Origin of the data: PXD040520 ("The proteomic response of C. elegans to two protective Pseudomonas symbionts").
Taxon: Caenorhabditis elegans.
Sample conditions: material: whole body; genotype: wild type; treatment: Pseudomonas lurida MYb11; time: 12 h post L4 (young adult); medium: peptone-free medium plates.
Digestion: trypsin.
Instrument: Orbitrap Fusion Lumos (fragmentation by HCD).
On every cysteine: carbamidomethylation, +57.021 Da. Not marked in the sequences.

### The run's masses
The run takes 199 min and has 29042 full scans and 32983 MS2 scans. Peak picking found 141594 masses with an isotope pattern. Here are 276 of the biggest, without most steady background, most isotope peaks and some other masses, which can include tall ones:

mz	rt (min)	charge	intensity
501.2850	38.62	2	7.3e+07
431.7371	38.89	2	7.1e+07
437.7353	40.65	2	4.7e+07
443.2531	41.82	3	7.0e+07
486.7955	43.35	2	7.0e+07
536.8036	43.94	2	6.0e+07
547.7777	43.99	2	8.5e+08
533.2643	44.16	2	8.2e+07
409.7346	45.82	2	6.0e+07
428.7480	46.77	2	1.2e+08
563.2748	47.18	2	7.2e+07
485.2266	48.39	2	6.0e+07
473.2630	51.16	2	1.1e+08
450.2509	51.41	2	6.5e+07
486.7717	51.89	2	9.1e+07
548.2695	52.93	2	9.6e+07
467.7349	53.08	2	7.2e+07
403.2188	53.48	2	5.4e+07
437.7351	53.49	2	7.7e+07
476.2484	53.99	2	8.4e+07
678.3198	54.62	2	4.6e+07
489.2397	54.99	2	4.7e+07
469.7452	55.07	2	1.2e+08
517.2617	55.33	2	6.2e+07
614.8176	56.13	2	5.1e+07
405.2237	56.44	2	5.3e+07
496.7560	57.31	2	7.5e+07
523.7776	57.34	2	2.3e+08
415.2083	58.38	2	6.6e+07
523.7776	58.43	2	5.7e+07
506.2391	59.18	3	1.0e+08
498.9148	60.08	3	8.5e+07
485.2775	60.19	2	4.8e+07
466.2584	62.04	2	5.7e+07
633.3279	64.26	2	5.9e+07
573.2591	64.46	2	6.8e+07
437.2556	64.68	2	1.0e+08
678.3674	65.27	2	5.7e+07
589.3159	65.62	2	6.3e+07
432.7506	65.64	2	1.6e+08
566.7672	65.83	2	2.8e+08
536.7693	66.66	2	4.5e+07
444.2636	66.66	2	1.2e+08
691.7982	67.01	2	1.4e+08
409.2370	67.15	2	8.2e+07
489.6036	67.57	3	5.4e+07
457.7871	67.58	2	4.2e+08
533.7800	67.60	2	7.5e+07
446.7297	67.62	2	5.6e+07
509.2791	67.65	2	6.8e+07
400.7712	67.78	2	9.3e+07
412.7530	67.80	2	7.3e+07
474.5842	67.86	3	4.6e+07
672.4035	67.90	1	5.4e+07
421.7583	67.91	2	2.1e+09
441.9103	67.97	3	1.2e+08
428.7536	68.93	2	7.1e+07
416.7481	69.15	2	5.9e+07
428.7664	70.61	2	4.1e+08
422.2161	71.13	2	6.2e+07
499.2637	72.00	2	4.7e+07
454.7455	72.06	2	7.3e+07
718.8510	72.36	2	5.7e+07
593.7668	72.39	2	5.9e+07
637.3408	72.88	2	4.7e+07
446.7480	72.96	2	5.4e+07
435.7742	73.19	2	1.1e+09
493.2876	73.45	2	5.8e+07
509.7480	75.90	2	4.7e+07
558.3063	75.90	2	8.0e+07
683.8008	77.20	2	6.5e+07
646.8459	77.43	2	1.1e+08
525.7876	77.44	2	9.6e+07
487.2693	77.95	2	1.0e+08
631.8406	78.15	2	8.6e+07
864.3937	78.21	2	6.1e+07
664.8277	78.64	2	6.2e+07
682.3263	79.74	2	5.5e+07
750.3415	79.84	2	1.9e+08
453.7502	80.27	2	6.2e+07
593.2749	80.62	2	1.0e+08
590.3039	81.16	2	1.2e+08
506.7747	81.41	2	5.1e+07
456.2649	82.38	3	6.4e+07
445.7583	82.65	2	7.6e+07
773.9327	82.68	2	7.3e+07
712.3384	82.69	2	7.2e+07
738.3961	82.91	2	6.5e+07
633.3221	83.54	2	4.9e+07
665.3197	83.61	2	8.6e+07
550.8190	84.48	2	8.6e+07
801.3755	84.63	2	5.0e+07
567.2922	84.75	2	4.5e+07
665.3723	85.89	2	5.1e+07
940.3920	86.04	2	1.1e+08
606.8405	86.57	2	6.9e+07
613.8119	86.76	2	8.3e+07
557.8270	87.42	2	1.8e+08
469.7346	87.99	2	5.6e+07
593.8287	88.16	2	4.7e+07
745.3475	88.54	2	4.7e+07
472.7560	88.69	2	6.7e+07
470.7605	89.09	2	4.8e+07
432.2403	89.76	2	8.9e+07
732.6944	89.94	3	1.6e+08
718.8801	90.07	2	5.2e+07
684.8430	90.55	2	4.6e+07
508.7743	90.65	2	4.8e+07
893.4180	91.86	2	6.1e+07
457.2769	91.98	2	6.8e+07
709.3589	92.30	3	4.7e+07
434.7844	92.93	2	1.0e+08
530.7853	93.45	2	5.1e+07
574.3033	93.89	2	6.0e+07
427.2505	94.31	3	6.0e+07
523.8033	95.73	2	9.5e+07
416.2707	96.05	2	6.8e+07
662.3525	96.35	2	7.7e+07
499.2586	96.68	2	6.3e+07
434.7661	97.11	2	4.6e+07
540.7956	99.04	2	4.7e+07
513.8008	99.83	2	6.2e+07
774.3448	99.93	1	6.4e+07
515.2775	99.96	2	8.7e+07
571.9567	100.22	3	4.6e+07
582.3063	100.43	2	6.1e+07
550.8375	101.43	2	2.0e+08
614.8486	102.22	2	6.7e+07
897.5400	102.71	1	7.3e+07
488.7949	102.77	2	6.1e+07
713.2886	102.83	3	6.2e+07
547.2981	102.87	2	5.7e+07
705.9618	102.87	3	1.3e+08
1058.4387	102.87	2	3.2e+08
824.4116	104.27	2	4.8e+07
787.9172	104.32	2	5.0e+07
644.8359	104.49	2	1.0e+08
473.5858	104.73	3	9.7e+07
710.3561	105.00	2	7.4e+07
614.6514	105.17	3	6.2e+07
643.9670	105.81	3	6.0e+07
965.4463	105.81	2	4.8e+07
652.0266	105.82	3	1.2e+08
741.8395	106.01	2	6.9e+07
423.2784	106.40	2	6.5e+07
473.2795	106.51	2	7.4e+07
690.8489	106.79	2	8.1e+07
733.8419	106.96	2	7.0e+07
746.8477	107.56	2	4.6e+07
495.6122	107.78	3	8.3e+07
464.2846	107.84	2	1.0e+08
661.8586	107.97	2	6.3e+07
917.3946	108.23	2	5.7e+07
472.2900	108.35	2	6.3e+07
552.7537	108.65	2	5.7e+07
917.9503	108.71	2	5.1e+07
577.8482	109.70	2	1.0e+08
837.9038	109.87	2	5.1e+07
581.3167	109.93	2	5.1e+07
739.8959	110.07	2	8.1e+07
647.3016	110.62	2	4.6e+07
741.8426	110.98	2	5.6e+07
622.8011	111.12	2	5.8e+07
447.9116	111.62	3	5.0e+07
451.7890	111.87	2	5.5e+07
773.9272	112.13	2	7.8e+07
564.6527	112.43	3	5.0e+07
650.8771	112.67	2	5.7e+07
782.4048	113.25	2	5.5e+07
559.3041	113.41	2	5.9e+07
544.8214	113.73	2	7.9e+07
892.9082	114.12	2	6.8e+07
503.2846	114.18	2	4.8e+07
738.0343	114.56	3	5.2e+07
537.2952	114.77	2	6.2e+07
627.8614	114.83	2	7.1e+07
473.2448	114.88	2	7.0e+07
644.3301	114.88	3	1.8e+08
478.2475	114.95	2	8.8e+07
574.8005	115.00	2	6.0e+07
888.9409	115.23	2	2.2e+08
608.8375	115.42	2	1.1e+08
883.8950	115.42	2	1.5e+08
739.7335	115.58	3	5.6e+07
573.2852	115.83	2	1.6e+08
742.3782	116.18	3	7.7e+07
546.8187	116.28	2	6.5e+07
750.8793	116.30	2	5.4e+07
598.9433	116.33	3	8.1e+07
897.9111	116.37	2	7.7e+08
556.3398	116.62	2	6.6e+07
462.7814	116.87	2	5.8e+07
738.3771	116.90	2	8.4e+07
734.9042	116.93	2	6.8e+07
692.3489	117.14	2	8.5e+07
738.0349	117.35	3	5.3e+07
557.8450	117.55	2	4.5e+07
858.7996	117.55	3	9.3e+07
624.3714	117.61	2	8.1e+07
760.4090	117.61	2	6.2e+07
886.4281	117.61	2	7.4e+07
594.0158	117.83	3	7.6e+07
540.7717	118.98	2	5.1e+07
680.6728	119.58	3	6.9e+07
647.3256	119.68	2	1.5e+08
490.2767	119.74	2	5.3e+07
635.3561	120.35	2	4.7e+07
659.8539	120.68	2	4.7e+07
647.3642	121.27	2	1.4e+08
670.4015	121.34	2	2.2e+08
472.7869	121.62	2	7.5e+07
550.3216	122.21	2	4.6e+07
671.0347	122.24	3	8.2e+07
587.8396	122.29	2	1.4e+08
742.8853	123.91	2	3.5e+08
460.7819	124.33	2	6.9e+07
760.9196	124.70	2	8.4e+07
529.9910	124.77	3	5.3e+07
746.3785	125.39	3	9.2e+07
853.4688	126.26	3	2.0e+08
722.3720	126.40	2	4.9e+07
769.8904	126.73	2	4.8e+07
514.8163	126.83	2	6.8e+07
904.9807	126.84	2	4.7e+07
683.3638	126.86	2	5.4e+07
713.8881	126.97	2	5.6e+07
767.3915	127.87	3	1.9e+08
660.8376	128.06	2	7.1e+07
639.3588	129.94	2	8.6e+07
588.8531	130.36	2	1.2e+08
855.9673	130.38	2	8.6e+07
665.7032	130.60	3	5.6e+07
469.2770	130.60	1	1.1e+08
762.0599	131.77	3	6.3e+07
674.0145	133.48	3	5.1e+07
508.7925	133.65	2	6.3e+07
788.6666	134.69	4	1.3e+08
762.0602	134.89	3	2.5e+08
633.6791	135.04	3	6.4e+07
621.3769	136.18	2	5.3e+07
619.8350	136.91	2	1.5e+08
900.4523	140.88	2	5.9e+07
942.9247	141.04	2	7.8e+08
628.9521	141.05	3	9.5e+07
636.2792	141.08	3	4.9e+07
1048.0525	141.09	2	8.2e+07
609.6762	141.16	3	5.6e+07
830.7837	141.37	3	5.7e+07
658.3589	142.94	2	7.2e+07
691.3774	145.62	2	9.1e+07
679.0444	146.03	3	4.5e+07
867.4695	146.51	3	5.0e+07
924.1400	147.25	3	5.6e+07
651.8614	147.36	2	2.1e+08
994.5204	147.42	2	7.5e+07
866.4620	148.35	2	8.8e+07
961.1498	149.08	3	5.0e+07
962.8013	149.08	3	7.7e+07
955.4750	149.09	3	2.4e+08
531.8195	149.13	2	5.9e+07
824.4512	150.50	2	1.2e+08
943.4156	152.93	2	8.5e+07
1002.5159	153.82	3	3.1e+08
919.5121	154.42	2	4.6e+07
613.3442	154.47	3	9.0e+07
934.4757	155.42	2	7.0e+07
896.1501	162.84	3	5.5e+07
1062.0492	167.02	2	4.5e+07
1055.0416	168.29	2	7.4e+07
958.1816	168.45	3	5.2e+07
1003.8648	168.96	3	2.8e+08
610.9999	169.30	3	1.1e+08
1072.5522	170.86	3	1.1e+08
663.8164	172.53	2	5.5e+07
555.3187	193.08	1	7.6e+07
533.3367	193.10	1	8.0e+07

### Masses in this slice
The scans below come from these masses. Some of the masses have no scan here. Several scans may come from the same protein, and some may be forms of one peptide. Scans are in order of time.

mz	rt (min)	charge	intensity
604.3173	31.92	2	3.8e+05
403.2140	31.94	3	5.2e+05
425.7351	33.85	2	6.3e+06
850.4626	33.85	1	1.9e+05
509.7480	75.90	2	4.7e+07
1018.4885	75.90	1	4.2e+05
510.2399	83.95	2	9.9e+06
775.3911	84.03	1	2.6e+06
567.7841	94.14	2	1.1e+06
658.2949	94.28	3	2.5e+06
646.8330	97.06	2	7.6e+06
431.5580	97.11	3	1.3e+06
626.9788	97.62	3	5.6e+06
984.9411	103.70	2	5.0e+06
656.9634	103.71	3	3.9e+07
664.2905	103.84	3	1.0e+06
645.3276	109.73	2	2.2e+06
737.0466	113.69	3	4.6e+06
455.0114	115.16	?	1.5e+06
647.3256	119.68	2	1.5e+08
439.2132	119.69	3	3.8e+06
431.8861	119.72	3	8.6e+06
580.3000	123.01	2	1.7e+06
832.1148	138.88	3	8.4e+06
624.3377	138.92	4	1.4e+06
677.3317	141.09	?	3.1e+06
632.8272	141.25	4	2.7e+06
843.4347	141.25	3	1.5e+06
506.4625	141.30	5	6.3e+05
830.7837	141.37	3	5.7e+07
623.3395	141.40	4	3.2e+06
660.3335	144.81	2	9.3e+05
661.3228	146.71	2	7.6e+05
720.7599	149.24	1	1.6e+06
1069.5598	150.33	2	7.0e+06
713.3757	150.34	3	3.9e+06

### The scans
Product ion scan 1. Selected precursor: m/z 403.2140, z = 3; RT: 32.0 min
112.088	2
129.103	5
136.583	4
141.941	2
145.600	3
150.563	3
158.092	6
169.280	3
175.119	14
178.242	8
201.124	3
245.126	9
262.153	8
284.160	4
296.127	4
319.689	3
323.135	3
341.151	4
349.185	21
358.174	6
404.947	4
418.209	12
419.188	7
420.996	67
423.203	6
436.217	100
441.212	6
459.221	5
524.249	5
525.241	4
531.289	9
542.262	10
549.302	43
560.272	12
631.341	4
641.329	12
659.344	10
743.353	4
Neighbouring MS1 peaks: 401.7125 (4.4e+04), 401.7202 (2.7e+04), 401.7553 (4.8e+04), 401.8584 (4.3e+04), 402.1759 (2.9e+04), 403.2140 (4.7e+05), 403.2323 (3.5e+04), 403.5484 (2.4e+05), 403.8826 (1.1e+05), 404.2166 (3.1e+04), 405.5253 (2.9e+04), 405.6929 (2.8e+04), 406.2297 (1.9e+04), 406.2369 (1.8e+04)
Best match: NDKTTVLSSSR, probability 0.99
Source protein: Small ribosomal subunit protein RACK1 (rack-1, Q21215)
Ions assigned: y4 436.22; y5 549.30; y3 349.19; y1 175.12; b5 560.27; b6-H2O 641.33; y4-H2O 418.21; b5-H2O 542.26; b6 659.34; y5-H2O 531.29; y2-NH3 245.13; y2 262.15; y4-NH3 419.19; y1-NH3 158.09; b3 358.17; b4-H2O 441.21; b4 459.22; y6-NH3 631.34; b3-NH3 341.15; y8^3+ 284.16; int TV 201.12; immonium R-NH3 112.09

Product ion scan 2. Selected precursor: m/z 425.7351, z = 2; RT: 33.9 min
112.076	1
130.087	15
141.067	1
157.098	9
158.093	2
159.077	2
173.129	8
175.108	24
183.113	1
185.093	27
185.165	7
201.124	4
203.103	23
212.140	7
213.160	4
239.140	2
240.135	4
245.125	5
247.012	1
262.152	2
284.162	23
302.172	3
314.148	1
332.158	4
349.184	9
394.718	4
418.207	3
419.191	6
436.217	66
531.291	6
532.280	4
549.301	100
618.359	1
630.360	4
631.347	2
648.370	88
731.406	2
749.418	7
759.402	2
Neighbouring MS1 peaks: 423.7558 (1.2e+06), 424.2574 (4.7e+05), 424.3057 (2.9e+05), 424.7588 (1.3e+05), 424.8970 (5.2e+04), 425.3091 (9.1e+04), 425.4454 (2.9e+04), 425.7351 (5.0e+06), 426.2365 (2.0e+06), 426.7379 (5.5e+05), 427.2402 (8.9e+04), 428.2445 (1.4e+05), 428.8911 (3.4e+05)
Against scan 1, this peptide measures about 357.16 Da lighter. Shared peaks include that scan's y2, y3, y4 and y5. Shifted by that mass: that scan's b5 to 203.10 (b2 here), b6 to 302.17 (b3 here).
Best match: TTVLSSSR, probability 0.99
Source protein: Small ribosomal subunit protein RACK1 (rack-1, Q21215)
Ions assigned: y5 549.30; y6 648.37; y4 436.22; b2-H2O 185.09; a2 175.11; b2 203.10; b3-H2O 284.16; y3 349.18; int TV-CO 173.13; y7 749.42; int VL-CO 185.17; y5-H2O 531.29; y4-NH3 419.19; y2-NH3 245.13; y5-NH3 532.28; int TV 201.12; y6-H2O 630.36; y3-NH3 332.16; int VL 213.16; b3 302.17; y4-H2O 418.21; y2 262.15; y6-NH3 631.35; y1-NH3 158.09; y7-H2O 731.41; int TV-H2O 183.11

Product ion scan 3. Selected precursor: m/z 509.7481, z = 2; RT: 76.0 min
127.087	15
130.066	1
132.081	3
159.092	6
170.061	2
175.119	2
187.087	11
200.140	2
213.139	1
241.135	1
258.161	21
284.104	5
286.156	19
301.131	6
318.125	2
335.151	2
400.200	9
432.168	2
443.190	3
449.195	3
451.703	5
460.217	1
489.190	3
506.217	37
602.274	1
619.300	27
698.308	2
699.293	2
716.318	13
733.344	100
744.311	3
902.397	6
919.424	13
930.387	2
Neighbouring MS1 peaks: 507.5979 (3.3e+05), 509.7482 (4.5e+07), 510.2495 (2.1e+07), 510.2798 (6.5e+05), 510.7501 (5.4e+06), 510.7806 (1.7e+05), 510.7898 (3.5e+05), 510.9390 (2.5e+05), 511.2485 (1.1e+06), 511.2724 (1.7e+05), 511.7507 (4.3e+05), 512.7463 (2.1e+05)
Best match: VWNLGNCR, probability 0.99
Source protein: Small ribosomal subunit protein RACK1 (rack-1, Q21215)
Ions assigned: y6 733.34; y4 506.22; y5 619.30; a2 258.16; b2 286.16; y6-NH3 716.32; y7 919.42; b3 400.20; immonium W 159.09; y7-NH3 902.40; int WN 301.13; y7-NH3^2+ 451.70; y3 449.20; y4-NH3 489.19; y2-NH3 318.13; y2 335.15; y1 175.12; y3-NH3 432.17; y5-NH3 602.27; y7^2+ 460.22

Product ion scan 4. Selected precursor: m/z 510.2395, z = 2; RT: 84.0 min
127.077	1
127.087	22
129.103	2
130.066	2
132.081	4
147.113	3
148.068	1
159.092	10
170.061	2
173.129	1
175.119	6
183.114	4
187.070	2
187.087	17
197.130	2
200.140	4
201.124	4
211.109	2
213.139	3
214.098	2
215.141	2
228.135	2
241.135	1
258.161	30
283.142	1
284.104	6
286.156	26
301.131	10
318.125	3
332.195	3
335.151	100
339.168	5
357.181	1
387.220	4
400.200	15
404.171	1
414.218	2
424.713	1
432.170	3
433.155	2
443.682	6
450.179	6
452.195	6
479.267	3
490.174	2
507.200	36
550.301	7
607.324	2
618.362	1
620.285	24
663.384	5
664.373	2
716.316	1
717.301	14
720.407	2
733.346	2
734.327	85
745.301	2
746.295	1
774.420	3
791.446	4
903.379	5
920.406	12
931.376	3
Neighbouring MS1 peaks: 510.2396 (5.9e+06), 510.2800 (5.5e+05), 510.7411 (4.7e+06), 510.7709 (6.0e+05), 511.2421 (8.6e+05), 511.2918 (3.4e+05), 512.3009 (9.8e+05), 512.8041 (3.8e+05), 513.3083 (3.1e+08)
Compared with scan 3, this peptide measures about 0.98 Da heavier. The peaks in common include scan 3's b2, b3, y1 and y2. Shifted by that mass: scan 3's y3 to 450.18, y4 to 507.20, y5 to 620.29, y6 to 734.33, y7 to 920.41.
Best match: VWNLGN[Deamidated]CR, probability 0.99
Source protein: Small ribosomal subunit protein RACK1 (rack-1, Q21215)
Ions assigned: y2 335.15; y6 734.33; y4 507.20; a2 258.16; b2 286.16; y5 620.29; b3 400.20; y6-NH3 717.30; y7 920.41; int WN 301.13; immonium W 159.09; y3 450.18; y1 175.12; y7-NH3^2+ 452.20; y7-NH3 903.38; int NL-CO 200.14; y3-H2O 432.17; y2-NH3 318.13; int NL 228.14; y4-NH3 490.17; y3-NH3 433.16; int WNL 414.22

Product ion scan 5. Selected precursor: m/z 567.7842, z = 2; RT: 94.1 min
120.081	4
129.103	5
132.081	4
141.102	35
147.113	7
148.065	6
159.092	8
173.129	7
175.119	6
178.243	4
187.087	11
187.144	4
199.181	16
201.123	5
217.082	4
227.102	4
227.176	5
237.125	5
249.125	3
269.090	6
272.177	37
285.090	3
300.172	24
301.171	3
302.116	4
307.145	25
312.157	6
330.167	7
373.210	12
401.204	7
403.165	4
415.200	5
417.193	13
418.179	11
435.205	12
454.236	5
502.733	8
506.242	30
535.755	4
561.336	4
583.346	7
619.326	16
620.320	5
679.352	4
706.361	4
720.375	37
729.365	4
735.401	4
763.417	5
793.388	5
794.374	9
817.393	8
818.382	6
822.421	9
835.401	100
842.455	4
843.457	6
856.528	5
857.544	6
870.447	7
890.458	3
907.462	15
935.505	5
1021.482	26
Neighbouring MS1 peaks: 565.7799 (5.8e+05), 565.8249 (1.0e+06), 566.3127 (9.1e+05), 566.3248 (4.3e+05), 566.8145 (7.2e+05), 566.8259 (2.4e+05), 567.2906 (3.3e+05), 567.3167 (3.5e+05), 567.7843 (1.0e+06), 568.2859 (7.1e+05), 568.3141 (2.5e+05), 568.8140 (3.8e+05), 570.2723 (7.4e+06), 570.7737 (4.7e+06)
Best match: LWN[Deamidated]TLAQCK, probability 0.99
Source protein: Small ribosomal subunit protein RACK1 (rack-1, Q21215)
Ions assigned: y7 835.40; y6 720.38; a2 272.18; y4 506.24; y8 1021.48; y2 307.15; b2 300.17; y5 619.33; y3-H2O 417.19; y3 435.21; y3-NH3 418.18; y8-NH3^2+ 502.73; immonium W 159.09; y7-H2O 817.39; y1 147.11; int N[Deamidated]TLA 401.20; int N[Deamidated]TL 330.17; y7-NH3 818.38; int N[Deamidated]TL-H2O 312.16; y1-H2O 129.10; b3 415.20; int N[Deamidated]T 217.08; int WN[Deamidated] 302.12; int WN[Deamidated]T 403.17

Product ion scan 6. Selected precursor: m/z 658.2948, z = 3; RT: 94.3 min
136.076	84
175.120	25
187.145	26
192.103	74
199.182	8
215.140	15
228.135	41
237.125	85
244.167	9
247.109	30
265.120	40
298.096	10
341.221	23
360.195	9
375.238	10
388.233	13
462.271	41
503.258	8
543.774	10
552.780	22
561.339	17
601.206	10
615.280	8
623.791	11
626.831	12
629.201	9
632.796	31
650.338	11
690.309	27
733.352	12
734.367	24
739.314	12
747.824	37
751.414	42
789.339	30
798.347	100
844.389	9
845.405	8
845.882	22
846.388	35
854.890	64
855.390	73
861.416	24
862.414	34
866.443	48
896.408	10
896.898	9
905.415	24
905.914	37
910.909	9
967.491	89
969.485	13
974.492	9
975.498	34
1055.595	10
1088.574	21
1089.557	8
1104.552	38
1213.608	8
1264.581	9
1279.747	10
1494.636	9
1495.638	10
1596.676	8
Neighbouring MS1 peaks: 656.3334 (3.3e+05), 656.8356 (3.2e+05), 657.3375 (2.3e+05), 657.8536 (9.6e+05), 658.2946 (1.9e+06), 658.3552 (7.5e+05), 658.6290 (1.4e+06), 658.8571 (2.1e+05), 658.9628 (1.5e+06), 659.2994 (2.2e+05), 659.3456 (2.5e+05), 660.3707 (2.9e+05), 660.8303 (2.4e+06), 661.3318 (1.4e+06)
Best match: YTITDDCHTDW[Trp->Kynurenin]VSTVR, probability 0.90
Source protein: Small ribosomal subunit protein RACK1 (rack-1, Q21215)
Ions assigned: y13^2+ 798.35; y8 967.49; a2 237.13; immonium Y 136.08; y14^2+ iso1 855.39; y14^2+ 854.89; y7 866.44; y6 751.41; y4 462.27; b2 265.12; y9 1104.55; y12^2+ 747.82; y15^2+ iso1 905.91; y14-H2O^2+ iso1 846.39; y10^2+ 632.80; y13-H2O^2+ 789.34; b2-H2O 247.11; y11^2+ 690.31; int TI-CO 187.15; y1 175.12; y15^2+ 905.42; y9^2+ 552.78; y14-H2O^2+ 845.88; y5 561.34; int TI 215.14; y12-NH3^2+ 739.31; y10-H2O^2+ 623.79; y9-H2O^2+ 543.77; int CH 298.10; y3 375.24; y12 iso1 1495.64; y15-H2O^2+ 896.41; b3-H2O 360.20; y12 1494.64; y15-NH3^2+ 896.90; y10 1264.58

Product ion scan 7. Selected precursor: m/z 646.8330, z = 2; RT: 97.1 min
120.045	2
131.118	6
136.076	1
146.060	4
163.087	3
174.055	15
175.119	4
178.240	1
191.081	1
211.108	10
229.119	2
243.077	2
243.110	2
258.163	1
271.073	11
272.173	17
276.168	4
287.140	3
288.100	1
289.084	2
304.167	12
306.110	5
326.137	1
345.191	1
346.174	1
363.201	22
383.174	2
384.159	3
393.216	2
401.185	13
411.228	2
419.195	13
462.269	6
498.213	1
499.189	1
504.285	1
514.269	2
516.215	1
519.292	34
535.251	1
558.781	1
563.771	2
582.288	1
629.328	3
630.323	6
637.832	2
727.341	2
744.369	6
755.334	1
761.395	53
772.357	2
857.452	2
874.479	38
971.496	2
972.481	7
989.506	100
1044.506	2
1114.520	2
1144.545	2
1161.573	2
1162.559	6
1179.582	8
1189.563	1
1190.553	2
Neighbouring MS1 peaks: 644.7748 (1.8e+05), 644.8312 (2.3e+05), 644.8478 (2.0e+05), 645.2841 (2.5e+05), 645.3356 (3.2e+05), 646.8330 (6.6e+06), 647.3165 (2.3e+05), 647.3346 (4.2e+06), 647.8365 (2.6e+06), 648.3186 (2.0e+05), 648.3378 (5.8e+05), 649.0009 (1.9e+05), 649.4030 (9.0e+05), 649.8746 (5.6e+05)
Best match: LW[Trp->Kynurenin]DLNQGVSTR, probability 0.90
Source protein: Small ribosomal subunit protein RACK1 (rack-1, Q21215)
Ions assigned: y9 989.51; y7 761.40; y8 874.48; y5 519.29; y3 363.20; b3 419.20; b3-H2O 401.19; b2 304.17; y10 1179.58; y9-NH3 972.48; y7-NH3 744.37; y4 462.27; y6-NH3 630.32; y10-NH3 1162.56; int W[Trp->Kynurenin]D 306.11; y1 175.12; y2 276.17; y8-NH3 857.45; int NQ 243.11; y9-H2O 971.50; y10-H2O 1161.57; b4-H2O 514.27; precursor-H2O^2+ 637.83; int DL 229.12; y3-NH3 346.17; y3-H2O 345.19

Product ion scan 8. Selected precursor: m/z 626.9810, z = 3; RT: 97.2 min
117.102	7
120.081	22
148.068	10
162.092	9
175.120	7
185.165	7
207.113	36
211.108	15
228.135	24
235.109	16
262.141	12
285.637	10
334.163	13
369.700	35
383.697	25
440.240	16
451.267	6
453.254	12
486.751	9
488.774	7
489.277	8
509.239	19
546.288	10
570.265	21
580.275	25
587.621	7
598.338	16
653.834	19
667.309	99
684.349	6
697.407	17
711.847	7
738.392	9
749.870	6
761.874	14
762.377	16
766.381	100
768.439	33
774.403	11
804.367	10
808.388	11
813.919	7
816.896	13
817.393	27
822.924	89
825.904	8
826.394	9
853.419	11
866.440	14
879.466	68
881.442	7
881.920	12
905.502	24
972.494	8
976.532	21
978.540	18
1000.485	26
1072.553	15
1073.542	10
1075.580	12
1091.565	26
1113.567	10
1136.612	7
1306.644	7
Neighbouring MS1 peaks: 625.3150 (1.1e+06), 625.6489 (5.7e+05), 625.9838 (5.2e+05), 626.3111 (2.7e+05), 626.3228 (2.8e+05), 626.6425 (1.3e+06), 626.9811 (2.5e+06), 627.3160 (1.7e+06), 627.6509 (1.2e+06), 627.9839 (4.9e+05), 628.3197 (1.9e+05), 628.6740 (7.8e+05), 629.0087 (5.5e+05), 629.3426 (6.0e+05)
Best match: FSPSNRDPVIVSAGW[Trp->Kynurenin]DK, probability 0.90
Source protein: Small ribosomal subunit protein RACK1 (rack-1, Q21215)
Ions assigned: y7 766.38; y6 667.31; y15^2+ 822.92; y8 879.47; a2 207.11; b9 1000.49; y5 580.28; y7^2+ 383.70; immonium F 120.08; int PSNRD 570.27; y4 509.24; y9 978.54; b2 235.11; y8^2+ 440.24; y16^2+ 866.44; y10 1075.58; y2 262.14; y14^2+ 774.40; b10 1113.57; b7 804.37; a9 972.49; y15-H2O^2+ 813.92

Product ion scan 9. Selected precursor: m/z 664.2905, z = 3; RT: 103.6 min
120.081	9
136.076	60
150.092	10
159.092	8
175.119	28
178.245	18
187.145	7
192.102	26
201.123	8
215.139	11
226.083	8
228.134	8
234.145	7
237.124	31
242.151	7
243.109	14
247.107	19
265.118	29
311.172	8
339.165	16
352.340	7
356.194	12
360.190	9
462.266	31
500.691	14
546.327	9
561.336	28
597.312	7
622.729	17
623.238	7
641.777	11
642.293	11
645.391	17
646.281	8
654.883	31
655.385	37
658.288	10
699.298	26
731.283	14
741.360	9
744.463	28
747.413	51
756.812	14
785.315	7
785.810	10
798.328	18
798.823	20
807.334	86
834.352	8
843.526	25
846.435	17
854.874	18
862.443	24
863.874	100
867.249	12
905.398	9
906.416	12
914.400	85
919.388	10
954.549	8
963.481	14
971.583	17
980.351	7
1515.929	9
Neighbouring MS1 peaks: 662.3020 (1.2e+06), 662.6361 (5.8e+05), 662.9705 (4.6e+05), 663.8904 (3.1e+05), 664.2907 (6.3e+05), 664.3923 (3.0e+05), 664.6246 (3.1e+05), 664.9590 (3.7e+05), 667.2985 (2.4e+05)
Compared with scan 6, the neutral mass is about 17.99 Da heavier. The peaks in common include that scan's b2, y1, y4 and y5. Shifted by that mass, divided by the ion's charge: scan 6's y11^2+ to 699.30, y12^2+ to 756.81, y13^2+ to 807.33, y14^2+ to 863.87, y15^2+ to 914.40.
Best match: YTITDDCHTDWVSTVR, carrying a sodium ion in place of a proton (+21.982 Da) at an undetermined site, probability 0.90
Source protein: Small ribosomal subunit protein RACK1 (rack-1, Q21215)
Ions assigned: y14^2+ 863.87; y13^2+ 807.33; y15^2+ 914.40; immonium Y 136.08; y6 747.41; a2 237.12; y4 462.27; b2 265.12; y1 175.12; y5 561.34; y11^2+ 699.30; y7 862.44; y13-NH3^2+ 798.82; b2-H2O 247.11; y13-H2O^2+ 798.33; y14-H2O^2+ 854.87; b10^2+ 622.73; y8 963.48; b6 731.28; y12^2+ 756.81; int TI 215.14; precursor-H2O^3+ 658.29; y15-H2O^2+ 905.40; b3-H2O 360.19; int TV 201.12; immonium W 159.09; int TI-CO 187.15

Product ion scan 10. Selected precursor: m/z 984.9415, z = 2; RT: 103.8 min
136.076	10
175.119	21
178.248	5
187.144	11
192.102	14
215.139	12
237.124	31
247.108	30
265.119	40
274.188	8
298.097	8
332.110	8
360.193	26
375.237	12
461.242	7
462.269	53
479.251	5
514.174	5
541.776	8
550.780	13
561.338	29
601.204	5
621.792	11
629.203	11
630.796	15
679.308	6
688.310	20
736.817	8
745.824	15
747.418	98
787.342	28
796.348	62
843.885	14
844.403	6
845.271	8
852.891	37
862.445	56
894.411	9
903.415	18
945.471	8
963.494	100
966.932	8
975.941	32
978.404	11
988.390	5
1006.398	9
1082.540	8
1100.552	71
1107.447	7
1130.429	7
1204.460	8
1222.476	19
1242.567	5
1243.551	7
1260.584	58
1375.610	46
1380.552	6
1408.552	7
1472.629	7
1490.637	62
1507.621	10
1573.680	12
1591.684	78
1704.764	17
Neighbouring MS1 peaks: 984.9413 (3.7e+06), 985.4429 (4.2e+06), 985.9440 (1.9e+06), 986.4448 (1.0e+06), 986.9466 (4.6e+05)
Compared with scan 6, this peptide measures about 3.99 Da lighter. Recurring here: that scan's b2, y1, y3, y4 and y5. Moved by the same mass, divided by the ion's charge: that scan's y6 to 747.42, y7 to 862.45, y8 to 963.49, y9 to 1100.55, y9^2+ to 550.78.
Best match: YTITDDCHTDWVSTVR, probability 0.99
Source protein: Small ribosomal subunit protein RACK1 (rack-1, Q21215)
Ions assigned: y8 963.49; y6 747.42; y13 1591.68; y9 1100.55; y12 1490.64; y13^2+ 796.35; y10 1260.58; y7 862.45; y4 462.27; y11 1375.61; b2 265.12; y14^2+ 852.89; precursor-H2O^2+ 975.94; a2 237.12; b2-H2O 247.11; y5 561.34; y13-H2O^2+ 787.34; b3-H2O 360.19; y1 175.12; y11^2+ 688.31; b10 1222.48; y15^2+ 903.42; y14 1704.76; y12^2+ 745.82; y10^2+ 630.80; y14-H2O^2+ 843.89; y9^2+ 550.78; y13-H2O 1573.68; int TI 215.14; y3 375.24; y10-H2O^2+ 621.79; int TI-CO 187.14; a8 978.40; b12 1507.62; immonium Y 136.08; b8 1006.40; y15-H2O^2+ 894.41; int CH 298.10; int TDD 332.11; y9-H2O^2+ 541.78; y2 274.19; y9-H2O 1082.54; b10-H2O 1204.46; y12-H2O^2+ 736.82; y10-NH3 1243.55; b9 1107.45; b11 1408.55; y12-H2O 1472.63; b4-H2O 461.24; a11 1380.55; y11-H2O^2+ 679.31; int DCHT 514.17; b4 479.25; b8-H2O 988.39; y10-H2O 1242.57

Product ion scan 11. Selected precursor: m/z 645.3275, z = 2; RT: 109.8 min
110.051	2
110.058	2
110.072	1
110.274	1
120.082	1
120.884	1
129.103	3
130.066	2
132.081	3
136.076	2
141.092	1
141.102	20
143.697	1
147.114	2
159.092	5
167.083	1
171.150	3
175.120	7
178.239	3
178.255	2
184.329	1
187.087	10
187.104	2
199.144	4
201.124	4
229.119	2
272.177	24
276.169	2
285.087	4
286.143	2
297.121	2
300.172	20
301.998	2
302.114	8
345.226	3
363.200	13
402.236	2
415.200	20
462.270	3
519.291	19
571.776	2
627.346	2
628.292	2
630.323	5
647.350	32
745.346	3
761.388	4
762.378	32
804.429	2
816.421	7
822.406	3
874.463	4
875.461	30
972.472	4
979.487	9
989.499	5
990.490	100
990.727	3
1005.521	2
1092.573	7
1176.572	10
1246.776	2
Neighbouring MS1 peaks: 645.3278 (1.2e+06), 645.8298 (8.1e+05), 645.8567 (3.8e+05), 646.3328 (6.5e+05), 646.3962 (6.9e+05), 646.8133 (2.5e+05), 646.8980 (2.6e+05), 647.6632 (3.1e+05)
Compared with scan 7, the neutral mass is about 3.01 Da lighter. The peaks in common include that scan's y1, y2, y3, y4 and y5. Shifted by that mass: scan 7's y10 to 1176.57.
Best match: LWDLN[Deamidated]QGVSTR, probability 0.99
Source protein: Small ribosomal subunit protein RACK1 (rack-1, Q21215)
Ions assigned: y9 990.49; y7 762.38; y6 647.35; y8 875.46; a2 272.18; b2 300.17; b3 415.20; y5 519.29; y3 363.20; y10 1176.57; int WD 302.11; y1 175.12; immonium W 159.09; y6-NH3 630.32; y9-H2O 972.47; int DL-CO 201.12; y4 462.27; y7-NH3 745.35; y2 276.17; int DL 229.12

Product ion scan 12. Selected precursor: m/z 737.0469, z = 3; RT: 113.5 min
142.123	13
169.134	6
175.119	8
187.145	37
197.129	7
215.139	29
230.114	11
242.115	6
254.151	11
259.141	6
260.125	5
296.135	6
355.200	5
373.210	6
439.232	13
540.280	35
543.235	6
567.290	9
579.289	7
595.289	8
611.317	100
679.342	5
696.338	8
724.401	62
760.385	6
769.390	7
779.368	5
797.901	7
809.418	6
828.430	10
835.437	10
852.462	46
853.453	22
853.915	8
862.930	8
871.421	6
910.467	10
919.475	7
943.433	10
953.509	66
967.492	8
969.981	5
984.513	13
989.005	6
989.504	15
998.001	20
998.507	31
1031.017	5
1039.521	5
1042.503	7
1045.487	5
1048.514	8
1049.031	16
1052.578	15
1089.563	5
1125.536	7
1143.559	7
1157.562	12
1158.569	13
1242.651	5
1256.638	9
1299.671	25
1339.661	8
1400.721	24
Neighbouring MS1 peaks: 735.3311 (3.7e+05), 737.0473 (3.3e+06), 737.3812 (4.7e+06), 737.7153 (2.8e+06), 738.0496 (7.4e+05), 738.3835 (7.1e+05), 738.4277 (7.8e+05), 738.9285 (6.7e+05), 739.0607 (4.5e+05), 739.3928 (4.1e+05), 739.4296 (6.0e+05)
Best match: LTGTLEGHTGW[Trp->Kynurenin]VTQIATYTR, probability 0.90
Source protein: Small ribosomal subunit protein RACK1 (rack-1, Q21215)
Ions assigned: y5 611.32; y8 953.51; y6 724.40; y7 852.46; a2 187.15; y4 540.28; y18^2+ iso1 998.51; b2 215.14; y11 1299.67; y12 1400.72; y18^2+ 998.00; y9 1052.58; b11 iso1 1158.57; y3 439.23; b11 1157.56; int TQ 230.11; b3-H2O 254.15; b9 910.47; b16^2+ 835.44; b12 1256.64; y1 175.12; b13-H2O 1339.66; b10 967.49; y15-NH3^2+ 853.92; b2-H2O 197.13; y14^2+ 797.90; b11^2+ 579.29; y13^2+ 769.39; b8 809.42; y13-H2O^2+ 760.39; b4 373.21; y18-H2O^2+ 989.01; y2-NH3 259.14; int TGT-H2O 242.12; int GHT 296.14; y10 1242.65; b4-H2O 355.20; b13^2+ 679.34; int TGT 260.13; y19-H2O^2+ 1039.52

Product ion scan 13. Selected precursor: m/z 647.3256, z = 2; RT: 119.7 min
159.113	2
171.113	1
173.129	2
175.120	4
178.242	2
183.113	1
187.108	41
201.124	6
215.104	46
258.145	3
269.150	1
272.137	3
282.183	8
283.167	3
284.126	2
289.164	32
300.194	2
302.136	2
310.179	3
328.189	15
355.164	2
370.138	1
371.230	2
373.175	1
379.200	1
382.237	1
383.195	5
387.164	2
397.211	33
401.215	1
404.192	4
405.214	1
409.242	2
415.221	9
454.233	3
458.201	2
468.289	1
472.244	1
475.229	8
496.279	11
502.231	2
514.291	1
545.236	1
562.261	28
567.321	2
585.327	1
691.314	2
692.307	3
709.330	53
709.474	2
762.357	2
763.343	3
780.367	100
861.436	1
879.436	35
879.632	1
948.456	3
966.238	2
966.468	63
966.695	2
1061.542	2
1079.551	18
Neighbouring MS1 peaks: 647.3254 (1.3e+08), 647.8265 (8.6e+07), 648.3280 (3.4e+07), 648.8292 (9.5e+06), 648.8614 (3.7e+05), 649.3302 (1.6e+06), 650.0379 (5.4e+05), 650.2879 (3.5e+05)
Best match: DVLSVAFSADNR, probability 0.99
Source protein: Small ribosomal subunit protein RACK1 (rack-1, Q21215)
Ions assigned: y7 780.37; y9 966.47; y6 709.33; b2 215.10; a2 187.11; y8 879.44; b4-H2O 397.21; y2 289.16; y5 562.26; y10 1079.55; b3 328.19; b5-H2O 496.28; b4 415.22; y4 475.23; int LS 201.12; y3 404.19; y1 175.12; y2-NH3 272.14; b3-H2O 310.18; y7-NH3 763.34; y9-H2O 948.46; y6-NH3 692.31; int SVA 258.15; y6^2+ 355.16; a3 300.19; y7-H2O 762.36; int LSVA 371.23; b6-H2O 567.32; y4-NH3 458.20; int LS-CO 173.13; y6-H2O 691.31; y3-NH3 387.16; y10-H2O 1061.54; y5-NH3 545.24; int LS-H2O 183.11; int SVAF 405.21; int VA 171.11; b6 585.33; b5 514.29

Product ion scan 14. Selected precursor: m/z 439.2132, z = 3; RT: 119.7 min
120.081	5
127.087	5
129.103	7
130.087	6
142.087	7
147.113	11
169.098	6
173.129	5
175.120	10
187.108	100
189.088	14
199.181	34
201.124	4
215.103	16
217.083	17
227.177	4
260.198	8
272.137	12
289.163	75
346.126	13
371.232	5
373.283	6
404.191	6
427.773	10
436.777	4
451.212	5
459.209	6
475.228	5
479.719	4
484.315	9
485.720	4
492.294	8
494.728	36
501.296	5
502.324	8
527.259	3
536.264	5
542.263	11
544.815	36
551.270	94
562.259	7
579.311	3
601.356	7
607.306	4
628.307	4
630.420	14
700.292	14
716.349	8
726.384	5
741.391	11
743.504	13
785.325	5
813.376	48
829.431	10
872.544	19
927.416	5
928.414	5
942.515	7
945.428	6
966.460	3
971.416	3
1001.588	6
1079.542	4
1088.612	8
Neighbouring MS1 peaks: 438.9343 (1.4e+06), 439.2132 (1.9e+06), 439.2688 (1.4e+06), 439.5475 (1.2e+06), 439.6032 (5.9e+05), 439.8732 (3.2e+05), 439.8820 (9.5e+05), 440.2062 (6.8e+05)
Best match: no confident match

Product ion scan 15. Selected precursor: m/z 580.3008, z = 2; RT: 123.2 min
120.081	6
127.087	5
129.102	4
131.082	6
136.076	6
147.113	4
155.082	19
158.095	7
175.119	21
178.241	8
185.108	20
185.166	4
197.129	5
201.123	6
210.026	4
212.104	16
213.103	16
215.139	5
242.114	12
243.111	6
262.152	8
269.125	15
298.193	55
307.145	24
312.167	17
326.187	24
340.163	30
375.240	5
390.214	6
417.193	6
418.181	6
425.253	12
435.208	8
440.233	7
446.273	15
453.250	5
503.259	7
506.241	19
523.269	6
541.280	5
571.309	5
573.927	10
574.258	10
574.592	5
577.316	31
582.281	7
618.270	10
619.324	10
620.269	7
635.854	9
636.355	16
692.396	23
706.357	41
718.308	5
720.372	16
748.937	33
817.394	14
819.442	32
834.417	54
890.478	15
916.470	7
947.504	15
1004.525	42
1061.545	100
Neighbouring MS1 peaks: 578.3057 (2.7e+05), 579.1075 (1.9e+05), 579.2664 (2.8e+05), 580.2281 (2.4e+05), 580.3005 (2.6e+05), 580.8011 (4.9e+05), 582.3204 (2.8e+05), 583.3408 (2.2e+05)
Relative to scan 5, the neutral mass is about 25.03 Da heavier. Recurring here: scan 5's y1, y2, y3, y4, y5 and y6. Moved by the same mass: that scan's b3 to 440.23.
Best match: [Delta:H(2)C(2)]-LWNTLAQCK, probability 0.85
Source protein: Small ribosomal subunit protein RACK1 (rack-1, Q21215)
Ions assigned: a2 298.19; y7 834.42; b2 326.19; y2 307.15; y4 506.24; y6 720.37; b5-H2O 636.36; y7-NH3 817.39; y5 619.32; y3 435.21; b3 440.23; y3-NH3 418.18; b4-H2O 523.27; y3-H2O 417.19; b4 541.28; y1-H2O 129.10; y1 147.11

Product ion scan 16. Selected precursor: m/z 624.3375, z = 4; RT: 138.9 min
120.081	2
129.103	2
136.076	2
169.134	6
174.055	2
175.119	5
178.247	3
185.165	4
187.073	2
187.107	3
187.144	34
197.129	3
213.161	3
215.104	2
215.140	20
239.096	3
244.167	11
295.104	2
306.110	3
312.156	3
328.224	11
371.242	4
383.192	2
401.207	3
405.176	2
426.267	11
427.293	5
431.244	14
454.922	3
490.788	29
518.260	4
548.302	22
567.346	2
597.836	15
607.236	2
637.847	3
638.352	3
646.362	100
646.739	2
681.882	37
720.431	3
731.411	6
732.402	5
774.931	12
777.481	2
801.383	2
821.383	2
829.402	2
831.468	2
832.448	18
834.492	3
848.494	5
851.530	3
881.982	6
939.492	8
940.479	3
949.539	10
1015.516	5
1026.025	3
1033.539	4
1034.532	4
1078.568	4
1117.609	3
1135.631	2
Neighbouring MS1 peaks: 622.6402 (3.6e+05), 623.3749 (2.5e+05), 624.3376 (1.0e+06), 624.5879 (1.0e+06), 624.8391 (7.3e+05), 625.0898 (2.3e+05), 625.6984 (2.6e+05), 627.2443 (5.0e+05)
Best match: TILVW[Trp->Kynurenin]DVDSVAPVDEGPIGRPVR, probability 0.90
Source protein: Small ribosomal subunit protein RACK1 (rack-1, Q21215)
Ions assigned: y12^2+ 646.36; y13^2+ 681.88; a2 187.14; y9^2+ 490.79; y10^2+ 548.30; b2 215.14; y16^2+ 832.45; y11^2+ 597.84; y12^3+ 431.24; y15^2+ 774.93; b3 328.22; y8^2+ 426.27; y18^2+ 939.49; y14^2+ 731.41; y17^2+ 881.98; b6 732.40; b9-H2O 1015.52; y1 175.12; b4 427.29; int LV-CO 185.17; y10-NH3 1078.57; y19^2+ 1034.53; int LVW[Trp->Kynurenin]D 518.26; y3 371.24; int VDSV 401.21; b2-H2O 197.13; y12-NH3^2+ iso1 638.35; int LV 213.16; y8-NH3 834.49; int W[Trp->Kynurenin]D 306.11; y13^3+ 454.92; y19-NH3^2+ 1026.03; y12-NH3^2+ 637.85; int SV 187.11; int PVD 312.16; y8 851.53; int APVD 383.19; int VW[Trp->Kynurenin]D 405.18; int EG 187.07; b7 831.47; y7-NH3 777.48; int DV 215.10

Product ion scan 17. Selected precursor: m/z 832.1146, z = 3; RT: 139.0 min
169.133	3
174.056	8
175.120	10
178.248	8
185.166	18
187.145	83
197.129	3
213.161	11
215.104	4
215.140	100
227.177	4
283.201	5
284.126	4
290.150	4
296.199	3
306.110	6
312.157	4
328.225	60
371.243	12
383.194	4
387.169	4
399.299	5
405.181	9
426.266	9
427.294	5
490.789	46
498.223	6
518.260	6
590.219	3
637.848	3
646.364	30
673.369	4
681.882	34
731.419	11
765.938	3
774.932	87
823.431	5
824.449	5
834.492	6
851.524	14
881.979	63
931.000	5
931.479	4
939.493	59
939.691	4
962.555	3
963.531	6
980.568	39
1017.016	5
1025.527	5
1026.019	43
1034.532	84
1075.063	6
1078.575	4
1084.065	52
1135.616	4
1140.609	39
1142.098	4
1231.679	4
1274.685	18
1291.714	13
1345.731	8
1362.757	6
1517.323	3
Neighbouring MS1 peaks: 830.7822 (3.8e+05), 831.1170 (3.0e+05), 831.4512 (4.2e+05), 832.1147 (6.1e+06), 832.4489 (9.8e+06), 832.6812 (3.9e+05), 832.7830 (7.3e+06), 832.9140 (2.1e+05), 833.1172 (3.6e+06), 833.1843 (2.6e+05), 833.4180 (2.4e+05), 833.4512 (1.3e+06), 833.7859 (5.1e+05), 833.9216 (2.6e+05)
The same neutral mass as scan 16, in a different charge state and at about the same time. Shared peaks include that scan's y9^2+, y12^2+, y13^2+, y14^2+, y15^2+, y17^2+, y18^2+ and y19^2+.
Best match: TILVW[Trp->Kynurenin]DVDSVAPVDEGPIGRPVR, probability 0.90
Source protein: Small ribosomal subunit protein RACK1 (rack-1, Q21215)
Ions assigned: b2 215.14; y15^2+ 774.93; y19^2+ 1034.53; a2 187.15; y17^2+ 881.98; b3 328.23; y18^2+ 939.49; y20^2+ 1084.07; y9^2+ 490.79; y19-NH3^2+ 1026.02; y21^2+ 1140.61; y9 980.57; y13^2+ 681.88; y12^2+ 646.36; int LV-CO 185.17; y12-NH3 1274.69; y8 851.52; y12 1291.71; y3 371.24; y14^2+ 731.42; int LV 213.16; y1 175.12; int VW[Trp->Kynurenin]D 405.18; y8^2+ 426.27; y13-NH3 1345.73; y8-NH3 834.49; int W[Trp->Kynurenin]D 306.11; int PVDEG 498.22; int LVW[Trp->Kynurenin]D 518.26; y20-H2O^2+ 1075.06; y13 1362.76; y19-H2O^2+ 1025.53; b4 427.29; a4 399.30; y13-NH3^2+ 673.37; int IL 227.18; int DV 215.10; int APVD 383.19; int EGP 284.13; y10-NH3 1078.58; int PVD 312.16; int VW[Trp->Kynurenin] 290.15; y9-H2O 962.56; y12-NH3^2+ 637.85; b2-H2O 197.13

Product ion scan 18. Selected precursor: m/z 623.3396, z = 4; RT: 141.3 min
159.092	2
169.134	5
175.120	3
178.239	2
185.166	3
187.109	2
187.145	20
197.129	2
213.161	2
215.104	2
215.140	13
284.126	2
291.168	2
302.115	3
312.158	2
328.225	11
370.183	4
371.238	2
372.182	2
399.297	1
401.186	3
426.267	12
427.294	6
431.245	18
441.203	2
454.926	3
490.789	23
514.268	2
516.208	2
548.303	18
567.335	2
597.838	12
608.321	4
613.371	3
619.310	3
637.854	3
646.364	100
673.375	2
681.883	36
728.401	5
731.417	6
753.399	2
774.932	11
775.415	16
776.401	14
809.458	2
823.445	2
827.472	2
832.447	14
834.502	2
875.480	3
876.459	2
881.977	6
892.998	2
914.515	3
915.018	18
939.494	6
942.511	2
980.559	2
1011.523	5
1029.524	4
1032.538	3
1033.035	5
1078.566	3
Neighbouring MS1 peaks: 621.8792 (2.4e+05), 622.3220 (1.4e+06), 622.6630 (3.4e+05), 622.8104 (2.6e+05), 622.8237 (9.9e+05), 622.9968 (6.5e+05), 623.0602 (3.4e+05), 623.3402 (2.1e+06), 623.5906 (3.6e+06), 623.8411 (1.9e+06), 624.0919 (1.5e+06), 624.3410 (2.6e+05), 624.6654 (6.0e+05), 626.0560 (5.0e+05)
Against scan 16, the neutral mass is about 3.99 Da lighter. The peaks in common include scan 16's y12^3+, y13^2+, y13^3+, y14^2+, y15^2+, y16^2+, y17^2+ and y18^2+. Shifted by that mass, divided by the ion's charge: scan 16's b6 to 728.40, b7 to 827.47, y19^2+ to 1032.54.
Best match: TILVWDVDSVAPVDEGPIGRPVR, probability 0.99
Source protein: Small ribosomal subunit protein RACK1 (rack-1, Q21215)
Ions assigned: y12^2+ 646.36; y13^2+ 681.88; y9^2+ 490.79; a2 187.15; y10^2+ 548.30; y12^3+ 431.25; y16^2+ 832.45; b2 215.14; y8^2+ 426.27; y11^2+ 597.84; y15^2+ 774.93; b3 328.23; y14^2+ 731.42; y17^2+ 881.98; b4 427.29; y18^2+ 939.49; y19^2+ iso1 1033.04; b9-H2O 1011.52; b6 728.40; b9 1029.52; int WD 302.12; y19^2+ 1032.54; int LV-CO 185.17; int VWD 401.19; y10-NH3 1078.57; y13^3+ 454.93; y1 175.12; y12-NH3^2+ 637.85; b5 613.37; b7-H2O 809.46; b2-H2O 197.13; immonium W 159.09; y13-NH3^2+ 673.38; b7 827.47; y3 371.24; int PVD 312.16; y16-H2O^2+ 823.45; int LV 213.16; int EGP 284.13; int DV 215.10; y8-NH3 834.50; int SV 187.11; int LVWD 514.27; y5-NH3 567.34; int PVDE 441.20; a4 399.30

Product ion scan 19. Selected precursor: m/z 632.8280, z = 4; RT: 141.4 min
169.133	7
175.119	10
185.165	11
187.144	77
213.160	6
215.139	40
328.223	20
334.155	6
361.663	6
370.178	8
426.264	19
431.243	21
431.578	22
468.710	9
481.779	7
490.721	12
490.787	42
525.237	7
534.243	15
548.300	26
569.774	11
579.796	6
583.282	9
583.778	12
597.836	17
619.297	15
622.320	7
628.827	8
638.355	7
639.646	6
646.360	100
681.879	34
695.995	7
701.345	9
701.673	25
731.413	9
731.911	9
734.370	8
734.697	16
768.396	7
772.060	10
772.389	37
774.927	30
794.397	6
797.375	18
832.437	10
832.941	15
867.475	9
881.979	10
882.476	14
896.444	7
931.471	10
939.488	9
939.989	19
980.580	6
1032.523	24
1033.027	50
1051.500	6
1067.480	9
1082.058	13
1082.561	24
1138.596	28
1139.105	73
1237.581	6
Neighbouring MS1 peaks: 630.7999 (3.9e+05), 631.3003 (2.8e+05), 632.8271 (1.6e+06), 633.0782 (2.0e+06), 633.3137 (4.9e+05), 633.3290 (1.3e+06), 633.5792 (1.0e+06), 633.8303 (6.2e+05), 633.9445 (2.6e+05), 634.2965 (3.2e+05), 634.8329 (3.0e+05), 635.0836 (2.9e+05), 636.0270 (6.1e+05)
Against scan 18, the neutral mass is about 37.95 Da heavier. Recurring here: scan 18's y11^2+, y12^2+, y12^3+, y13^2+, y14^2+, y15^2+, y16^2+ and y17^2+. Moved by the same mass, divided by the ion's charge: scan 18's b9 to 1067.48, y19^2+ to 1051.50.
Best match: TILVWDVDSVAPVDEGPIGRPVR with a potassium ion in place of a proton (+37.956 Da); the site is not settled, probability 0.90
Source protein: Small ribosomal subunit protein RACK1 (rack-1, Q21215)
Ions assigned: y12^2+ 646.36; a2 187.14; y9^2+ 490.79; b2 215.14; y13^2+ 681.88; y15^2+ 774.93; y10^2+ 548.30; y12^3+ iso1 431.58; y12^3+ 431.24; b3 328.22; y8^2+ 426.26; y11^2+ 597.84; y16^2+ iso1 832.94; y17^2+ iso1 882.48; int LV-CO 185.17; y21^3+ 772.06; y1 175.12; y16^2+ 832.44; y17^2+ 881.98; y19^3+ 701.35; b9 1067.48; y14^2+ iso1 731.91; y14^2+ 731.41; y20^3+ 734.37; y9-H2O^2+ 481.78; b11 1237.58; y19^2+ 1051.50; int LV 213.16

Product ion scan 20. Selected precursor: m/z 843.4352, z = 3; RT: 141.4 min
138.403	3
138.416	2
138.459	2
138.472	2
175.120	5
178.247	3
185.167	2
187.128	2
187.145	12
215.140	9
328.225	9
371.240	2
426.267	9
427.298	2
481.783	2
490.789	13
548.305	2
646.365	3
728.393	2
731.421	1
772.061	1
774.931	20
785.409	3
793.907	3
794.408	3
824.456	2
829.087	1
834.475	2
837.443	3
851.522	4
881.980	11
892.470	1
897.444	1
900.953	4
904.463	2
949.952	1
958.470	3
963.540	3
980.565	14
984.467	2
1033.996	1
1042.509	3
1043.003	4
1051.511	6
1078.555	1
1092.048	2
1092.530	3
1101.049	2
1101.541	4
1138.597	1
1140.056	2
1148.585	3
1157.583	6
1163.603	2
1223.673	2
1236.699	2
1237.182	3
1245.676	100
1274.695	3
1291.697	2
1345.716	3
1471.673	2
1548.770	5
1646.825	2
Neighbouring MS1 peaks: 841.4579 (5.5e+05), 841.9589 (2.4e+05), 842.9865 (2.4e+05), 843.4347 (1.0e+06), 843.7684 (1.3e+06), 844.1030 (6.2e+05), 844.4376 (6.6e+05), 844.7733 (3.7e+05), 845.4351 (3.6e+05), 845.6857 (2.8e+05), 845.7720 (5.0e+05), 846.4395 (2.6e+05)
Same neutral mass as scan 19, in a different charge state and at about the same time. Shared peaks include that scan's y9^2+, y10^2+, y12^2+, y14^2+, y15^2+, y17^2+, y19^2+ and y21^3+.
Best match: TILVWDVDSVAPVDEGPIGRPVR + a potassium ion in place of a proton (+37.956 Da) (site open), probability 0.90
Source protein: Small ribosomal subunit protein RACK1 (rack-1, Q21215)
Ions assigned: y15^2+ 774.93; y9 980.57; y9^2+ 490.79; a2 187.15; y17^2+ 881.98; y8^2+ 426.27; b3 328.23; b2 215.14; y21^2+ 1157.58; y19^2+ 1051.51; y1 175.12; y19-NH3^2+ 1043.00; y20^2+ iso1 1101.54; y8 851.52; y12^2+ 646.37; y20-NH3^2+ 1092.53; y21-H2O^2+ 1148.59; y18^2+ 958.47; y19-H2O^2+ 1042.51; y9-NH3 963.54; precursor-H2O^3+ 837.44; y12-NH3 1274.70; y13-NH3 1345.72; y20^2+ 1101.05; b4 427.30; y12 1291.70; y9-H2O^2+ 481.78; y20-H2O^2+ 1092.05; y3 371.24; y10^2+ 548.31; y21^3+ 772.06; y10-NH3 1078.56; y14^2+ 731.42; y18-NH3^2+ 949.95

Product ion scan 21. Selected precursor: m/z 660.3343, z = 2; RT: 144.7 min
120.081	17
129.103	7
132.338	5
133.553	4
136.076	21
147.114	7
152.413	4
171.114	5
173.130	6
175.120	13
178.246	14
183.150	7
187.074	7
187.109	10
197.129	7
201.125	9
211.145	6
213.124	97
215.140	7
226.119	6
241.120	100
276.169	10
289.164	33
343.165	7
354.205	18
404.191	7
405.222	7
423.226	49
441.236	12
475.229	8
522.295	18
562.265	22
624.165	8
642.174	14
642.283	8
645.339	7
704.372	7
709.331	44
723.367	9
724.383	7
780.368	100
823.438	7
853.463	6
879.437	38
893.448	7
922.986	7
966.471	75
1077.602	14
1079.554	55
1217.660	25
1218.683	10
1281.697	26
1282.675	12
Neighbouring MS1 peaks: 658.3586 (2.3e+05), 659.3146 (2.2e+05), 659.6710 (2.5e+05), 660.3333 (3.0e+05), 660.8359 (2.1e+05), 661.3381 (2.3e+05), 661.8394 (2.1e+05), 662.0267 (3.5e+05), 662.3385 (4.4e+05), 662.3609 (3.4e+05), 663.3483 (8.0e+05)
Compared with scan 13, this peptide measures about 26.02 Da heavier. Recurring here: scan 13's y3, y4, y5, y6, y7, y8, y9 and y10. Moved by the same mass: scan 13's b2 to 241.12, b3 to 354.21, b4 to 441.24.
Best match: [Delta:H(2)C(2)]-DVLSVAFSADNR, probability 0.85
Source protein: Small ribosomal subunit protein RACK1 (rack-1, Q21215)
Ions assigned: y7 780.37; b2 241.12; a2 213.12; y9 966.47; y10 1079.55; b4-H2O 423.23; y6 709.33; y8 879.44; y2 289.16; y5 562.27; b3 354.21; b5-H2O 522.30; immonium F 120.08; y1 175.12; b4 441.24; int SV 187.11; int LS 201.13; y4 475.23; y3 404.19; int AD 187.07; int LS-CO 173.13; int VA 171.11

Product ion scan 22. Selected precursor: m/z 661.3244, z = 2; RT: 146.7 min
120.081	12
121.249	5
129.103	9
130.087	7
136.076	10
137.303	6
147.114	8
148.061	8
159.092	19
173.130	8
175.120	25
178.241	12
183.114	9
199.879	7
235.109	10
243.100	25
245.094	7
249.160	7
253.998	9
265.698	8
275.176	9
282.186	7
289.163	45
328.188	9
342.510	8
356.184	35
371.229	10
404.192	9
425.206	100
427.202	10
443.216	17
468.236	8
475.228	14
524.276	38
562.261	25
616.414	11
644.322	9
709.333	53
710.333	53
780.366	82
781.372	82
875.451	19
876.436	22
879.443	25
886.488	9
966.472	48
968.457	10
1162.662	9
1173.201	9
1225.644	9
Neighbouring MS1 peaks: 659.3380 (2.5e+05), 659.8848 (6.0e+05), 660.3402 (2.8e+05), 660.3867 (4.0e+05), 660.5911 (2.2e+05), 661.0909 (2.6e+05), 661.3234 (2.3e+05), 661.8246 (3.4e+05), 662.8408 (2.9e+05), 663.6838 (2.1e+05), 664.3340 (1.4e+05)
Against scan 13, the neutral mass is about 28.00 Da heavier. Shared peaks include scan 13's y2, y3, y4, y5, y6, y7, y8 and y9. Shifted by that mass: that scan's b2 to 243.10, b3 to 356.18, b4 to 443.22.
Best match: [Formyl]-DVLSVAFSADNR, probability 0.90
Source protein: Small ribosomal subunit protein RACK1 (rack-1, Q21215)
Ions assigned: b4-H2O 425.21; y7 780.37; y7 iso1 781.37; y6 709.33; y9 966.47; y2 289.16; b5-H2O 524.28; b3 356.18; y5 562.26; b2 243.10; y1 175.12; y8 879.44; b4 443.22; y4 475.23; immonium F 120.08; int FS 235.11; int LSVA 371.23; a3 328.19; y3 404.19

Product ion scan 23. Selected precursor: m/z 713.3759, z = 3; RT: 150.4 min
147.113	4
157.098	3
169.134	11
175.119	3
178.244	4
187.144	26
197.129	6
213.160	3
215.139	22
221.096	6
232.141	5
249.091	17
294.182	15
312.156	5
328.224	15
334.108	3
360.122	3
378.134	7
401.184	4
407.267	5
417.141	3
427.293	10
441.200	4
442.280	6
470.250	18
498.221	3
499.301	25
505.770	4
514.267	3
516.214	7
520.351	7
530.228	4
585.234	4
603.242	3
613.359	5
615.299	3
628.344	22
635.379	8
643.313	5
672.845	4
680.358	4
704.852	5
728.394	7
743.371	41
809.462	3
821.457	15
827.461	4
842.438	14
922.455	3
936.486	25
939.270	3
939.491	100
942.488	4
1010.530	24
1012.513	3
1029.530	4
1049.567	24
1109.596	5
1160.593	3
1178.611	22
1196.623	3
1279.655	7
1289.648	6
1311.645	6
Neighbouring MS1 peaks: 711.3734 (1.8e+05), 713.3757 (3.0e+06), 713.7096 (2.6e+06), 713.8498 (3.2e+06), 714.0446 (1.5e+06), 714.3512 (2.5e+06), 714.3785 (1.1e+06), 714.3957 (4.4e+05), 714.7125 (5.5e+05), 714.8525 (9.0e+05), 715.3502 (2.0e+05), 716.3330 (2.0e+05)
Compared with scan 18, this peptide measures about 352.22 Da lighter. Recurring here: scan 18's b2, b3, b4, b6, b7, b9 and y1. Moved by the same mass, divided by the ion's charge: scan 18's y12^2+ to 470.25 (y9^2+ here), y13^2+ to 505.77 (y10^2+ here).
Best match: TILVWDVDSVAPVDEGPIGR, probability 0.99
Source protein: Small ribosomal subunit protein RACK1 (rack-1, Q21215)
Ions assigned: y9 939.49; y7 743.37; a2 187.14; y5 499.30; y10 1010.53; b2 215.14; y6 628.34; y12-H2O 1178.61; y9^2+ 470.25; b3 328.22; y8 842.44; b4 427.29; b6 728.39; int WDVD 516.21; y13 1311.65; b2-H2O 197.13; y4 442.28; int PVD 312.16; y2 232.14; y11 1109.60; int PVDE 441.20; y10^2+ 505.77; b9 1029.53; b7 827.46; b8 942.49; int VWD 401.18; b7-H2O 809.46; int PVDEG 498.22; y12 1196.62; int LVWD 514.27; int LV 213.16; y1 175.12; y9-NH3 922.46

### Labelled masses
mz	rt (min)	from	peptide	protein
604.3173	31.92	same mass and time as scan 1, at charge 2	NDKTTVLSSSR	rack-1
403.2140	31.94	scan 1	NDKTTVLSSSR	rack-1
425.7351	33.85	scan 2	TTVLSSSR	rack-1
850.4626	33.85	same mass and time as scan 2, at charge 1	TTVLSSSR	rack-1
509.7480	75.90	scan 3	VWNLGNCR	rack-1
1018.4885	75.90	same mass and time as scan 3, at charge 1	VWNLGNCR	rack-1
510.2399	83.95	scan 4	VWNLGN[Deamidated]CR	rack-1
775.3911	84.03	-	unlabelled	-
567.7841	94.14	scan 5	LWN[Deamidated]TLAQCK	rack-1
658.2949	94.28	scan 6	YTITDDCHTDW[Trp->Kynurenin]VSTVR	rack-1
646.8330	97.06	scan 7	LW[Trp->Kynurenin]DLNQGVSTR	rack-1
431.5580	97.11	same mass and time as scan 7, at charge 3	LW[Trp->Kynurenin]DLNQGVSTR	rack-1
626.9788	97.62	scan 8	FSPSNRDPVIVSAGW[Trp->Kynurenin]DK	rack-1
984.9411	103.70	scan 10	YTITDDCHTDWVSTVR	rack-1
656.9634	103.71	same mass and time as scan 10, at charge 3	YTITDDCHTDWVSTVR	rack-1
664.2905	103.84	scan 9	YTITDDCHTDWVSTVR and a sodium ion in place of a proton (+21.982 Da), position not fixed by the fragments	rack-1
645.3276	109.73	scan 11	LWDLN[Deamidated]QGVSTR	rack-1
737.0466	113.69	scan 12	LTGTLEGHTGW[Trp->Kynurenin]VTQIATYTR	rack-1
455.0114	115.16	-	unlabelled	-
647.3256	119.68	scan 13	DVLSVAFSADNR	rack-1
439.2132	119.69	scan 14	unlabelled	-
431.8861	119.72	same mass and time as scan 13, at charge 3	DVLSVAFSADNR	rack-1
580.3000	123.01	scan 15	[Delta:H(2)C(2)]-LWNTLAQCK	rack-1
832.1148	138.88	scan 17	TILVW[Trp->Kynurenin]DVDSVAPVDEGPIGRPVR	rack-1
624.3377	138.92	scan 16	TILVW[Trp->Kynurenin]DVDSVAPVDEGPIGRPVR	rack-1
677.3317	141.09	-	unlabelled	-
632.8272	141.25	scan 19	TILVWDVDSVAPVDEGPIGRPVR with a potassium ion in place of a proton (+37.956 Da); the site is not settled	rack-1
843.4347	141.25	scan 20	TILVWDVDSVAPVDEGPIGRPVR and a potassium ion in place of a proton (+37.956 Da), position not fixed by the fragments	rack-1
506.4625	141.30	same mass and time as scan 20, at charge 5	TILVWDVDSVAPVDEGPIGRPVR and a potassium ion in place of a proton (+37.956 Da), position not fixed by the fragments	rack-1
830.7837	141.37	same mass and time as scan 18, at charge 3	TILVWDVDSVAPVDEGPIGRPVR	rack-1
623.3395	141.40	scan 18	TILVWDVDSVAPVDEGPIGRPVR	rack-1
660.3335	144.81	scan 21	[Delta:H(2)C(2)]-DVLSVAFSADNR	rack-1
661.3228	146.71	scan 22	[Formyl]-DVLSVAFSADNR	rack-1
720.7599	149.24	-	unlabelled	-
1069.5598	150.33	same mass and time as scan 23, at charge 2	TILVWDVDSVAPVDEGPIGR	rack-1
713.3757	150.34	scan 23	TILVWDVDSVAPVDEGPIGR	rack-1

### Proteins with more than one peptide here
- Scans 1, 2, 3, 4, 5, 6, 7, 8, 9, 10, 11, 12, 13, 15, 16, 17, 18, 19, 20, 21, 22 and 23: 11 peptides of Small ribosomal subunit protein RACK1 (rack-1, Q21215). These scans cover residues 8-38, 41-63, 95-105, 113-124, 137-178 and 182-189 of its 325 residues.